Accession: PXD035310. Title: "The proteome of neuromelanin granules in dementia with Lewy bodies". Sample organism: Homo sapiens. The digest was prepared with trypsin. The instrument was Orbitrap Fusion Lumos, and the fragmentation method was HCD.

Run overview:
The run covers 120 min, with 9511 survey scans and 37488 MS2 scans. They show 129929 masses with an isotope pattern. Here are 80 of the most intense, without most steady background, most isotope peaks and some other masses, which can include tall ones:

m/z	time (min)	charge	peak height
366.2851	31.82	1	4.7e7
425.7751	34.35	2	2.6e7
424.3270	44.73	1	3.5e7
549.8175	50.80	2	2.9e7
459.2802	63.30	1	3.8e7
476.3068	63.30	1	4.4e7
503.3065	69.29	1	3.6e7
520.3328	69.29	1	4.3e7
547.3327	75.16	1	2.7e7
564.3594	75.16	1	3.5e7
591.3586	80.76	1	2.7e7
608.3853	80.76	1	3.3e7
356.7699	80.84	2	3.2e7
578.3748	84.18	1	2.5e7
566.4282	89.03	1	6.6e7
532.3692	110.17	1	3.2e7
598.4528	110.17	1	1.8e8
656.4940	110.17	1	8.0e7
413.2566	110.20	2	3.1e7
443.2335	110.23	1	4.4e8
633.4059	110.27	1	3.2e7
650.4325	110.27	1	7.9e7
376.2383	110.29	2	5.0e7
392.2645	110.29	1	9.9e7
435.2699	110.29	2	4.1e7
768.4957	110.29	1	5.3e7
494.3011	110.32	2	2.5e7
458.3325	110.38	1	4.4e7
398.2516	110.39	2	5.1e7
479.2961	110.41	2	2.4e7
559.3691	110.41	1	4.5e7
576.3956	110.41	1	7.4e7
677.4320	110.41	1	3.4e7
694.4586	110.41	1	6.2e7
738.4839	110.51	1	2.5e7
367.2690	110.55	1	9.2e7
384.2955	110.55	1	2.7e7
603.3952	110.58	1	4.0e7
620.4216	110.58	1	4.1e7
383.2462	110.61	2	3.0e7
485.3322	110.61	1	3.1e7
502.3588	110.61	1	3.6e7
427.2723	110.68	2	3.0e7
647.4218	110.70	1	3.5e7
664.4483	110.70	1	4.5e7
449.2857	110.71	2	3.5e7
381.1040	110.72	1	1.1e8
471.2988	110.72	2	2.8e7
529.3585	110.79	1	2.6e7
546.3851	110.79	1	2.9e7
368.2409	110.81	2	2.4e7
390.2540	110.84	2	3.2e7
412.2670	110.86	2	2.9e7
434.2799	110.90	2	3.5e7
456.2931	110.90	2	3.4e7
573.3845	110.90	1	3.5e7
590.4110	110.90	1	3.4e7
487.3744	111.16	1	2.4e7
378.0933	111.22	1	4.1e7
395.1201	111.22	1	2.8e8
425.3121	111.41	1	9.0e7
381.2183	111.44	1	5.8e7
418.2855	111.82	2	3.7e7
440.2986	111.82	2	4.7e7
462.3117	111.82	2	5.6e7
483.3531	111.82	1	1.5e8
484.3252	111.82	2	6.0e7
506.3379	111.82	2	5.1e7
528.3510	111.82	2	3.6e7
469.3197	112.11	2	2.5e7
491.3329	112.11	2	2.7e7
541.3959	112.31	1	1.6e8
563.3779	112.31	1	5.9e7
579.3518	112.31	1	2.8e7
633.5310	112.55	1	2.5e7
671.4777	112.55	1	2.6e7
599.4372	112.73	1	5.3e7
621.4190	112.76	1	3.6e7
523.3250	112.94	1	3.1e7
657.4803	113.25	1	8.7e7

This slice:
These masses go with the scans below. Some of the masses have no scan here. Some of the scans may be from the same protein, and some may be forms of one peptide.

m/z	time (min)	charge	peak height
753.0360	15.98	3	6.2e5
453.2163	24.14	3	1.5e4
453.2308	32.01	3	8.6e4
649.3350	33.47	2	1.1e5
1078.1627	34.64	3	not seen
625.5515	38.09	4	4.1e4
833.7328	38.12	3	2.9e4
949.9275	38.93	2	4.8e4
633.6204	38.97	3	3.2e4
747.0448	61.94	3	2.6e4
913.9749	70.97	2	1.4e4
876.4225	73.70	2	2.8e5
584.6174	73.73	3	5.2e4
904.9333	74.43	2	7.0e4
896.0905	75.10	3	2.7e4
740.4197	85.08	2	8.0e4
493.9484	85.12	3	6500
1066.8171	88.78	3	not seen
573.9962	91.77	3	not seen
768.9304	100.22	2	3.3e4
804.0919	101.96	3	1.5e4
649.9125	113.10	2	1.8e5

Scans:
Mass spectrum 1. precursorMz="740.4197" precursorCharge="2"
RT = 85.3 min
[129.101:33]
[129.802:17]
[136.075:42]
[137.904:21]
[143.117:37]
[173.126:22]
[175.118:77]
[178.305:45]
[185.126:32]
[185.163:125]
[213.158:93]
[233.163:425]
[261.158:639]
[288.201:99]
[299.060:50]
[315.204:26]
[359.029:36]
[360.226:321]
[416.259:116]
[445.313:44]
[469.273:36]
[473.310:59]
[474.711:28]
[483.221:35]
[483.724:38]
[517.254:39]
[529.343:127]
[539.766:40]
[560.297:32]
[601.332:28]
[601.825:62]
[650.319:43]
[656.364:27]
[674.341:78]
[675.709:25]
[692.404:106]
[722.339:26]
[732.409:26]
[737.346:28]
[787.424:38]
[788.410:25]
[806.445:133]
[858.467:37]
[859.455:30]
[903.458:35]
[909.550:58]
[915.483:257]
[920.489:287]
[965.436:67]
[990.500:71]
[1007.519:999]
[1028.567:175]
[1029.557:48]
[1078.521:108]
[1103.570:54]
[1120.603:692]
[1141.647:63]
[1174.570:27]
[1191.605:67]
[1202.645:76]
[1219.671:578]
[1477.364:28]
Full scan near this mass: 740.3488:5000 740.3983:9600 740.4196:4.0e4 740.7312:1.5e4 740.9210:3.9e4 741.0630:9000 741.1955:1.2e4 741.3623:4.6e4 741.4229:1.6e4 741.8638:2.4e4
Top candidate: FIVLSNNYLQIR, probability 99%
Protein: Neural cell adhesion molecule 1 (NCAM1, P13591)
Annotation: y8 = 1007.519, y9 = 1120.603, b2 = 261.158, y10 = 1219.671, a2 = 233.163, b3 = 360.226, y7 = 920.489, y6 = 806.445, y4 = 529.343, int IV-CO = 185.163, y3 = 416.259, y5 = 692.404, y2 = 288.201, int IV = 213.158, y1 = 175.118, y10-NH3 = 1202.645, y8-NH3 = 990.500, y10-NH3++ = 601.825, b4 = 473.310, y9-NH3 = 1103.570, a4 = 445.313, Imm-Y = 136.075, y7-NH3 = 903.458, y10-H2O++ = 601.332

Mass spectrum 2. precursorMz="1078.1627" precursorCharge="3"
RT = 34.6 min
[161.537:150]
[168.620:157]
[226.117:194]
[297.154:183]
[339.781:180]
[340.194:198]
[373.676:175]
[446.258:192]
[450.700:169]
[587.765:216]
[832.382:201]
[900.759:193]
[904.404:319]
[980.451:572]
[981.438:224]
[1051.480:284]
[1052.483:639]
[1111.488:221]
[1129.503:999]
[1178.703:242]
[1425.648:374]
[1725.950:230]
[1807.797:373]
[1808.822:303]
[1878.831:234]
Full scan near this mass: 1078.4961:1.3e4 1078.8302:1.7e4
Top candidate: KGEGDAATEQAAPQAPASSEEK(+27.99)AGSAETESATK, probability 30%
Protein: Neuromodulin (GAP43, P17677), if the peptide is right
Annotation: b12 = 1129.503, y21++ = 1052.483, y10 = 980.451, b15 = 1425.648, y18 = 1807.797, y18++ = 904.404, y11 = 1051.480, y19 = 1878.831, b12-H2O = 1111.488, b18-NH3++ = 832.382, int PQ = 226.117, b3-H2O = 297.154

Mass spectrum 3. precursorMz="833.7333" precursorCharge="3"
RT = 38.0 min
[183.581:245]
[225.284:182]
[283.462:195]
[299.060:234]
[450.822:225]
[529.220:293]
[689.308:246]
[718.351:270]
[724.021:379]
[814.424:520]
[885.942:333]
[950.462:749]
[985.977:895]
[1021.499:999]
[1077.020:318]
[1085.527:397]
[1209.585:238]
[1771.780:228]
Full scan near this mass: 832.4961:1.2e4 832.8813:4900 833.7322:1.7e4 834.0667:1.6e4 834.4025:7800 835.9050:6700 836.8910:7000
Top candidate: DDVQAAEAEANKKDEAPVADGVEK, probability 90%
Protein: Neuromodulin (GAP43, P17677)
Annotation: y20++ = 1021.499, y19++ = 985.977, y18++ = 950.462, y8 = 814.424, y21++ = 1085.527, y21+++ = 724.021, y17++ = 885.942, y21-NH3++ = 1077.020, b5 = 529.220

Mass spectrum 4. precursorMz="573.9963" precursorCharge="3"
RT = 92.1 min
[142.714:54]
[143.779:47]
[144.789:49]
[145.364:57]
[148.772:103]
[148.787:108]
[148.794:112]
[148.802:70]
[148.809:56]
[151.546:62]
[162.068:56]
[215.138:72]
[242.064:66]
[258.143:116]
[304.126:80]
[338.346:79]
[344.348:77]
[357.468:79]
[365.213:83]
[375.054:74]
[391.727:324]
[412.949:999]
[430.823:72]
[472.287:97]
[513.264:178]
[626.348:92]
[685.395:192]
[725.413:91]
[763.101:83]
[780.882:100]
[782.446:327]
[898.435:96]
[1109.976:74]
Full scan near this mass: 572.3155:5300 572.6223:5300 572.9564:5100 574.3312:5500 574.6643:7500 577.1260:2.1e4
Top candidate: (+57.02)-DIQVIVNVPPTIQAR, probability 35%
Protein: Neural cell adhesion molecule 1 (NCAM1, P13591), if the peptide is right
Annotation: y7 = 782.446, y7++ = 391.727, y6 = 685.395, b4 = 513.264, a2 = 258.143, b5 = 626.348, b6 = 725.413

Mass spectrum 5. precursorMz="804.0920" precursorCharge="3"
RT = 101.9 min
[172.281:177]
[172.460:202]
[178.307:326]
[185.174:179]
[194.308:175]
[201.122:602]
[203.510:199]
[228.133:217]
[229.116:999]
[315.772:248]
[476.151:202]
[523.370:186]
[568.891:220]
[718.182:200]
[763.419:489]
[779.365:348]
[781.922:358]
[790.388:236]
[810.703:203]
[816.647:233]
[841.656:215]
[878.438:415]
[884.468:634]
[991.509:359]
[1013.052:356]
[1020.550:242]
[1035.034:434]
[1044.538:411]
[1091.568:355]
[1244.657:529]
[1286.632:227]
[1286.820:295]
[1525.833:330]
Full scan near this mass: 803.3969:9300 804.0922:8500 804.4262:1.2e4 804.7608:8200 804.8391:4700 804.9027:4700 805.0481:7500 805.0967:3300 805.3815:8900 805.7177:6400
Top candidate: VELSDVQNPAISITENVLH(+57.02)FK, probability 30% / VELSDVQNPAISITE(+57.02)NVLHFK, probability 5%
Protein: Very-long-chain (3R)-3-hydroxyacyl-CoA dehydratase 3 (HACD3, Q9P035), if the peptide is right
Annotation (first sequence): b2 = 229.116, y15++ = 884.468, a2 = 201.122, y10 = 1244.657, y13++ = 763.419, y18++ = 1035.034, y8 = 1044.538, y17++ = 991.509, y19++ = 1091.568, y13 = 1525.833, int VQ = 228.133

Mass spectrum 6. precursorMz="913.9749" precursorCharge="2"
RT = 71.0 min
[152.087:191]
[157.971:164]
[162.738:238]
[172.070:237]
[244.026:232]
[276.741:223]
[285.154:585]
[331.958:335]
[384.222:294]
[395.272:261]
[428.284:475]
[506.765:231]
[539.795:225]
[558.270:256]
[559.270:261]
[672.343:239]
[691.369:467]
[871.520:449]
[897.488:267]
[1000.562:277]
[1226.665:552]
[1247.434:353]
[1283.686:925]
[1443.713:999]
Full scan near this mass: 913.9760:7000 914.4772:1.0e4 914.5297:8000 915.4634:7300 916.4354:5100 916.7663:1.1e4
Top candidate: (+57.02)-GGLVC(+57.02)GPEPLVAGSTLSR, probability 35%
Protein: Keratin, type II cuticular Hb4 (KRT84, Q9NSB2) (or a close relative), if the peptide is right
Annotation: y14 = 1443.713, y13 = 1283.686, b3 = 285.154, y12 = 1226.665, y7 = 691.369, b4 = 384.222, y10 = 1000.562, b2 = 172.070

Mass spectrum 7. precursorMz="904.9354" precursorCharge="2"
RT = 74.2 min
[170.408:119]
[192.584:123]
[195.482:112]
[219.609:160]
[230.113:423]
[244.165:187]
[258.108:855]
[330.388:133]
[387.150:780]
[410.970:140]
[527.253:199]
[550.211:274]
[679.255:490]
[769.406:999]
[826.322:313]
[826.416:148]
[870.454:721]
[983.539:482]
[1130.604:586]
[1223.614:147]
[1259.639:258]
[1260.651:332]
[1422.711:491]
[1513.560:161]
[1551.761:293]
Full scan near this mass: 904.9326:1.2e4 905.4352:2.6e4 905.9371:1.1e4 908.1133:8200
Top candidate: (+57.02)-AEEYEFLTPVEEAPK, probability 75%
Protein: Rho GDP-dissociation inhibitor 1 (ARHGDIA, P52565), if the peptide is right
Annotation: y7 = 769.406, b2 = 258.108, b3 = 387.150, y8 = 870.454, y10 = 1130.604, y12 = 1422.711, b5 = 679.255, y9 = 983.539, a2 = 230.113, y11 13C = 1260.651, b6 = 826.322, y13 = 1551.761, b4 = 550.211, y11 = 1259.639, y2 = 244.165

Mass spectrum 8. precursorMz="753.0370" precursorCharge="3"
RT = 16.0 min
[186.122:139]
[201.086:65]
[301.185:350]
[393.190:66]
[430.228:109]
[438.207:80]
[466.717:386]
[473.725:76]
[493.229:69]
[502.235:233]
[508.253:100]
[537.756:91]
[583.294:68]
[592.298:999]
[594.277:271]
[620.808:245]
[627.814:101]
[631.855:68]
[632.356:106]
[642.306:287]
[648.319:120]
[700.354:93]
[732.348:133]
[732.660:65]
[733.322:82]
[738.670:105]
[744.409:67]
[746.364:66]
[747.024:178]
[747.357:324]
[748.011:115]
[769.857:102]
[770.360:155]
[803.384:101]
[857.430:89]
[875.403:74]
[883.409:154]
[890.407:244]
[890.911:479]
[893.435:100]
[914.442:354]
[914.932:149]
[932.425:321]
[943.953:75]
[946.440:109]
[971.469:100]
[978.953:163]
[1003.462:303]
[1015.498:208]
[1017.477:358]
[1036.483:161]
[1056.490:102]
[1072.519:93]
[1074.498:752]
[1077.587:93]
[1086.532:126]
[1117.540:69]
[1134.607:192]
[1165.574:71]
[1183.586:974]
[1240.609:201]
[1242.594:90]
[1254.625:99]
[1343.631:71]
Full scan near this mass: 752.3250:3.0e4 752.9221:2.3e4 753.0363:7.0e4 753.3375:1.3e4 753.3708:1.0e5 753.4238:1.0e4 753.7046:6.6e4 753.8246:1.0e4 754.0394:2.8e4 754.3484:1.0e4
Top candidate: K(+57.02)GEGTTTAEAAPATGSKPDEPGK, probability 45% / (+57.02)-KGEGTTTAEAAPATGSKPDEPGK, probability 30%
Protein: Neuromodulin (GAP43, P17677), if the peptide is right
Annotation (first sequence): y12++ = 592.298, y12 = 1183.586, b11 = 1074.498, b9++ = 466.717, y9 = 914.442, y3 = 301.185, parent-NH3+++ = 747.357, b9 = 932.425, b10 = 1003.462, y6 = 642.306, b10++ = 502.235, y10 = 1015.498, parent-H2O+++ = 747.024, b20++ = 978.953, y22++ = 1036.483, y2-H2O = 186.122, b7 = 732.348, y11 = 1086.532, y4 = 430.228, b11-H2O = 1056.490, y13++ = 627.814, b8 = 803.384, y10++ = 508.253, y13 = 1254.625, b11++ = 537.756, b13 = 1242.594, y8 = 857.430, b14 = 1343.631, y12-H2O = 1165.574, b10-H2O++ = 493.229, y12-H2O++ = 583.294, b8-H2O++ = 393.190, int AE = 201.086

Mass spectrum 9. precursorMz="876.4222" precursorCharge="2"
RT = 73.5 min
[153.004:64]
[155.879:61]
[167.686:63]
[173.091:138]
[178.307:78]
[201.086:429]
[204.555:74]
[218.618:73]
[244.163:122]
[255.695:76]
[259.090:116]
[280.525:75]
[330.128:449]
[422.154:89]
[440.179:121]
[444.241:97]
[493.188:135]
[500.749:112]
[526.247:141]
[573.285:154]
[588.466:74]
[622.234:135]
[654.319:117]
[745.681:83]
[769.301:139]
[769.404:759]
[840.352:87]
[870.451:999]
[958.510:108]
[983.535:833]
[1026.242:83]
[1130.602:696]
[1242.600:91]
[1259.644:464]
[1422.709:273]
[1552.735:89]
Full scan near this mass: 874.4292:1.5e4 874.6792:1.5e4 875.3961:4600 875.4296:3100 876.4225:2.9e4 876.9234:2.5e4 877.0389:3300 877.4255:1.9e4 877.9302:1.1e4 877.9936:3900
Top candidate: AEEYEFLTPVEEAPK, probability 99%
Protein: Rho GDP-dissociation inhibitor 1 (ARHGDIA, P52565)
Annotation: y8 = 870.451, y9 = 983.535, y7 = 769.404, y10 = 1130.602, y11 = 1259.644, b3 = 330.128, b2 = 201.086, y12 = 1422.709, y5 = 573.285, int PVEEA = 526.247, b6 = 769.301, a2 = 173.091, b5 = 622.234, b4 = 493.188, y2 = 244.163, int YEF = 440.179, int EE = 259.090, y4 = 444.241, int EEY = 422.154

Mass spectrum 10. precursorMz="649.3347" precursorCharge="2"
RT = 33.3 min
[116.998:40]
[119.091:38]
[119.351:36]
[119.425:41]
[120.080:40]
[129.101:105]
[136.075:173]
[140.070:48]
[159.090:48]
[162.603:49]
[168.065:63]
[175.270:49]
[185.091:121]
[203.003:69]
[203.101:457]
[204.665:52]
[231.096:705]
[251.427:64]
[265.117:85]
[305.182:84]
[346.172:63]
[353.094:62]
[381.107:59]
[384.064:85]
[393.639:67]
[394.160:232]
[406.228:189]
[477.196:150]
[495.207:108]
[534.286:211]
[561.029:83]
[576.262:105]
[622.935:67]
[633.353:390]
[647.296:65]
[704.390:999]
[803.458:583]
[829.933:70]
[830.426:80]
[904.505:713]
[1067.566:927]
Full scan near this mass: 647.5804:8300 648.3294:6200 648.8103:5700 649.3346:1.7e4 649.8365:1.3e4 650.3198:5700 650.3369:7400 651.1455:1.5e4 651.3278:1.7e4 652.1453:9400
Top candidate: TEYTVAVQTASK, probability 99%
Protein: Phytanoyl-CoA hydroxylase-interacting protein-like (PHYHIPL, Q96FC7)
Annotation: y7 = 704.390, y10 = 1067.566, y9 = 904.505, b2 = 231.096, y8 = 803.458, a2 = 203.101, y6 = 633.353, b3 = 394.160, y5 = 534.286, y4 = 406.228, Imm-Y = 136.075, b4-H2O = 477.196, b4 = 495.207, y1-H2O = 129.101, b5-H2O = 576.262, int YT = 265.117, y3 = 305.182, b6-H2O = 647.296

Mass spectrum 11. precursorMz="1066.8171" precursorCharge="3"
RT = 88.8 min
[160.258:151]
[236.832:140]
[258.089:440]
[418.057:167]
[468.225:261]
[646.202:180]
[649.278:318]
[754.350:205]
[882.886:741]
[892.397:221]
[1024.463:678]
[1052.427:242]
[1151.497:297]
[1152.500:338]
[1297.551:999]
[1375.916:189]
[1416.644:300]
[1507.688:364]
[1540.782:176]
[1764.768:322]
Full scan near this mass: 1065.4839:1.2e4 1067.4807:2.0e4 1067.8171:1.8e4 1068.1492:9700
Top candidate: SGSM(+15.99)LISEAC(+57.02)VPSVPC(+57.02)PLPTQGGFSSC(+57.02)SGGR, probability 60%
Protein: Keratin, type II cuticular Hb4 (KRT84, Q9NSB2) (or a close relative), if the peptide is right
Annotation: y13 = 1297.551, y17++ = 882.886, y20++ = 1024.463, int PC(+57.02) = 258.089, y15 = 1507.688, b11 13C = 1152.500, y17 = 1764.768, y13++ = 649.278, b14-H2O = 1416.644, b11 = 1151.497, int PC(+57.02)PL = 468.225, b10 = 1052.427, b9 = 892.397, y15++ = 754.350

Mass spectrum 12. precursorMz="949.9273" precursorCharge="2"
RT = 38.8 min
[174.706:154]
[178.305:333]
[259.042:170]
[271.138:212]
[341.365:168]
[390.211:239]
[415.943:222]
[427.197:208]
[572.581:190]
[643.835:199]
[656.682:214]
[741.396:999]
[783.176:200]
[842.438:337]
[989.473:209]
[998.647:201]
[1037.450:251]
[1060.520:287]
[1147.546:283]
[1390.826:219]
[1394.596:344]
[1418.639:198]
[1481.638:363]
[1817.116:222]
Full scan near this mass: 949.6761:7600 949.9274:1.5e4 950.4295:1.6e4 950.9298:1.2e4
Top candidate: VGNFSSC(+57.02)SAM(+15.99)TPQNLNR, probability 99%
Protein: Keratin, type II cuticular Hb4 (KRT84, Q9NSB2) (or a close relative)
Annotation: y6 = 741.396, y13 = 1481.638, y12 = 1394.596, y7 = 842.438, y9 = 1060.520, y10 = 1147.546, b3 = 271.138, y8 = 989.473

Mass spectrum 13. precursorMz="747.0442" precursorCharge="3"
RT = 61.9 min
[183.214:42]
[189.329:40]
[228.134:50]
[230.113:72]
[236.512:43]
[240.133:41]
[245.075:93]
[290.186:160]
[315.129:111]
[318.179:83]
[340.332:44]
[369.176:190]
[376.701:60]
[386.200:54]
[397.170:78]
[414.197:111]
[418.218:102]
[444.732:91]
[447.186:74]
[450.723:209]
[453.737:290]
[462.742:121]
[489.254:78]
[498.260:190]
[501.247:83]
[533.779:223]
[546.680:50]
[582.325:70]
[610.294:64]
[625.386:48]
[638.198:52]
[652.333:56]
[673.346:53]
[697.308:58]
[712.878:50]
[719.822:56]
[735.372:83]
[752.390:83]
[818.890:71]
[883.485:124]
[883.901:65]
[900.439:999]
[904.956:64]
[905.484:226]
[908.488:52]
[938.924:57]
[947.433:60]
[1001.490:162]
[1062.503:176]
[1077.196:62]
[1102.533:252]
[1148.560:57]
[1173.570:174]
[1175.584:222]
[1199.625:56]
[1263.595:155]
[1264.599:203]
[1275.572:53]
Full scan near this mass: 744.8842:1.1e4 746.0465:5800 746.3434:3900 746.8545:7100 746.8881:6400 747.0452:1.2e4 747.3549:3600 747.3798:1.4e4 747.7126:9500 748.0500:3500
Top candidate: QADVPAAVTAAAATTPAAED(+57.02)AAAK, probability 20% / QADVPAAVTAAAATTPAAE(+57.02)DAAAK, probability 15%
Protein: Neuromodulin (GAP43, P17677), if the peptide is right
Annotation (first sequence): y9 = 900.439, y11 = 1102.533, y9++ = 450.723, int PAAE = 369.176, y12 = 1173.570, y10 = 1001.490, b4 = 414.197, b3 = 315.129, y10++ = 501.247, b8 = 752.390, b4-NH3 = 397.170, y20-NH3++ = 904.956, a4 = 386.200, int PAA = 240.133

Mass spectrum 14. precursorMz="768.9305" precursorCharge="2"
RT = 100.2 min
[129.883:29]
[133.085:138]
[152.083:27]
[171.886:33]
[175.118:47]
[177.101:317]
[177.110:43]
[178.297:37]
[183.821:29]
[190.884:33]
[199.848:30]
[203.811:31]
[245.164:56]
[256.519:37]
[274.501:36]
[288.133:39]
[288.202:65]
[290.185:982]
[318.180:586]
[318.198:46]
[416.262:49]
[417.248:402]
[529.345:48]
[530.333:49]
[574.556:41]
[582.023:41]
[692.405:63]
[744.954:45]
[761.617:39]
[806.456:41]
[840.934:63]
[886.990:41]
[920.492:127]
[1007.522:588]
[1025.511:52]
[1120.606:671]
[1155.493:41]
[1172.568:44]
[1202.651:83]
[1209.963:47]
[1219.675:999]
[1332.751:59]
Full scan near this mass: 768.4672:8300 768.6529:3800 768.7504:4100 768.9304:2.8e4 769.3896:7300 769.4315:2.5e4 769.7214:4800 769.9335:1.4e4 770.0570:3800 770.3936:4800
Compared with scan 1, this peptide measures about 57.02 Da heavier. Shared peaks include scan 1's y3, y4, y5, y6, y7, y8, y9 and y10. Moved by the same mass: scan 1's b2 to 318.180, b3 to 417.248, b4 to 530.333.
Top candidate: (+57.02)-FIVLSNNYLQIR, probability 85%
Protein: Neural cell adhesion molecule 1 (NCAM1, P13591)
Annotation: y10 = 1219.675, a2 = 290.185, y9 = 1120.606, y8 = 1007.522, b2 = 318.180, b3 = 417.248, a1 = 177.101, y7 = 920.492, y10-NH3 = 1202.651, y2 = 288.202, y5 = 692.405, y11 = 1332.751, y3 = 416.262, b4 = 530.333, y4 = 529.345, y1 = 175.118, y6 = 806.456

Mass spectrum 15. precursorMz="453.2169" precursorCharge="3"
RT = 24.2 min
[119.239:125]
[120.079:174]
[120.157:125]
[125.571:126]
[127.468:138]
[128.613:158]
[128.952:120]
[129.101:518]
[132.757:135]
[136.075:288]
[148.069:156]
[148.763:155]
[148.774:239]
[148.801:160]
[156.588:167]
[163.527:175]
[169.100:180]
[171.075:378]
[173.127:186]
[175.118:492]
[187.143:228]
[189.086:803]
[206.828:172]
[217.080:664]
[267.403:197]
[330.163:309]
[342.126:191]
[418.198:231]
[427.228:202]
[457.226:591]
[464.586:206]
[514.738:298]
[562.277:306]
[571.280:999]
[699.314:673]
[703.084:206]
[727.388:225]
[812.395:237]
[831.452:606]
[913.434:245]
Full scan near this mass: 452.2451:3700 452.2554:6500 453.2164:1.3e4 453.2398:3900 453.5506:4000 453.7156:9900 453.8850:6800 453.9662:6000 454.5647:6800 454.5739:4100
Top candidate: SELDTIDSQH(+57.02)R, probability 55% / SELDTID(+57.02)SQHR, probability 20%
Protein: Excitatory amino acid transporter 2 (SLC1A2, P43004), if the peptide is right
Annotation (first sequence): y9++ = 571.280, a2 = 189.086, y5 = 699.314, b2 = 217.080, y7++ = 457.226, y1 = 175.118, b3 = 330.163, y9-H2O++ = 562.277, y8++ = 514.738, y7 = 913.434, y6 = 812.395

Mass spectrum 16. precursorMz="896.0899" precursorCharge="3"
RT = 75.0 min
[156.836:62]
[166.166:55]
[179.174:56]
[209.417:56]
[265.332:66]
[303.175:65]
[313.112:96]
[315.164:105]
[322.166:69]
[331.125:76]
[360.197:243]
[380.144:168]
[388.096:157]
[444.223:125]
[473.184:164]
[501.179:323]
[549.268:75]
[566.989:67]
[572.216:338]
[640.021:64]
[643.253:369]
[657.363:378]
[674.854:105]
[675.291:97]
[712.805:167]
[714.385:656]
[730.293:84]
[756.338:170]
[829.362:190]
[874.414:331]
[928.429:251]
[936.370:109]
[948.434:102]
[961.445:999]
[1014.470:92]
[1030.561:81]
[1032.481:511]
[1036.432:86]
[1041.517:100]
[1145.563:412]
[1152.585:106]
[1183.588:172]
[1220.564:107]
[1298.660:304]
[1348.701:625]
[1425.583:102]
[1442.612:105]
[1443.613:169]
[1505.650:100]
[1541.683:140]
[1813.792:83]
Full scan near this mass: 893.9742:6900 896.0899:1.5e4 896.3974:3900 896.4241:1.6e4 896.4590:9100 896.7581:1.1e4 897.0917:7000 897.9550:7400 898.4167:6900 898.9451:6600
Top candidate: GGVTFSGSSSVC(+57.02)ATSGVLASC(+57.02)GPSLGGAR, probability 90%
Protein: Keratin, type II cuticular Hb4 (KRT84, Q9NSB2) (or a close relative)
Annotation: y10 = 961.445, y8 = 714.385, y11 = 1032.481, y12 = 1145.563, y7 = 657.363, y9 = 874.414, y4 = 360.197, b16 13C = 1443.613, b17 = 1541.683, b5-H2O = 444.223, b4 = 315.164, b16 = 1442.612, b11-H2O = 948.434, y11-H2O = 1014.470, b6 = 549.268, y3 = 303.175

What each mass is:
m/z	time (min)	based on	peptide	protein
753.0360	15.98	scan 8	K(+57.02)GEGTTTAEAAPATGSKPDEPGK (only a guess)	GAP43, if the peptide is right
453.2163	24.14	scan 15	SELDTIDSQH(+57.02)R (uncertain)	SLC1A2, if the peptide is right
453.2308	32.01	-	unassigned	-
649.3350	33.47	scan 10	TEYTVAVQTASK	PHYHIPL
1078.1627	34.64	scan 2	KGEGDAATEQAAPQAPASSEEK(+27.99)AGSAETESATK (only a guess)	GAP43, if the peptide is right
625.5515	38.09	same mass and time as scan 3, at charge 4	DDVQAAEAEANKKDEAPVADGVEK	GAP43
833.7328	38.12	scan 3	DDVQAAEAEANKKDEAPVADGVEK	GAP43
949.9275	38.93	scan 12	VGNFSSC(+57.02)SAM(+15.99)TPQNLNR	KRT84 (or a close relative)
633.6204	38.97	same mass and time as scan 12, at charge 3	VGNFSSC(+57.02)SAM(+15.99)TPQNLNR	KRT84 (or a close relative)
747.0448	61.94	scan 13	QADVPAAVTAAAATTPAAED(+57.02)AAAK (only a guess)	GAP43, if the peptide is right
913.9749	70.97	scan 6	(+57.02)-GGLVC(+57.02)GPEPLVAGSTLSR (only a guess)	KRT84 (or a close relative), if the peptide is right
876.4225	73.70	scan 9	AEEYEFLTPVEEAPK	ARHGDIA
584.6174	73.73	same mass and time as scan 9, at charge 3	AEEYEFLTPVEEAPK	ARHGDIA
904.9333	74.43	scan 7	(+57.02)-AEEYEFLTPVEEAPK (uncertain)	ARHGDIA, if the peptide is right
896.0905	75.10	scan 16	GGVTFSGSSSVC(+57.02)ATSGVLASC(+57.02)GPSLGGAR	KRT84 (or a close relative)
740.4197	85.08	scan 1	FIVLSNNYLQIR	NCAM1
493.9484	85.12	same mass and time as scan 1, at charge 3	FIVLSNNYLQIR	NCAM1
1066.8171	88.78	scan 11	SGSM(+15.99)LISEAC(+57.02)VPSVPC(+57.02)PLPTQGGFSSC(+57.02)SGGR (uncertain)	KRT84 (or a close relative), if the peptide is right
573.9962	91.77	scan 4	(+57.02)-DIQVIVNVPPTIQAR (only a guess)	NCAM1, if the peptide is right
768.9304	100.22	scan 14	(+57.02)-FIVLSNNYLQIR	NCAM1
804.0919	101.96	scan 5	VELSDVQNPAISITENVLH(+57.02)FK (only a guess)	HACD3, if the peptide is right
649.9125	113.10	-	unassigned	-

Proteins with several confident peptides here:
- Scans 12 and 16: 2 peptides of Keratin, type II cuticular Hb4 (KRT84, Q9NSB2). These scans cover residues 14-30 and 510-538 of its 600 residues. Scans 6 and 11 may belong here too.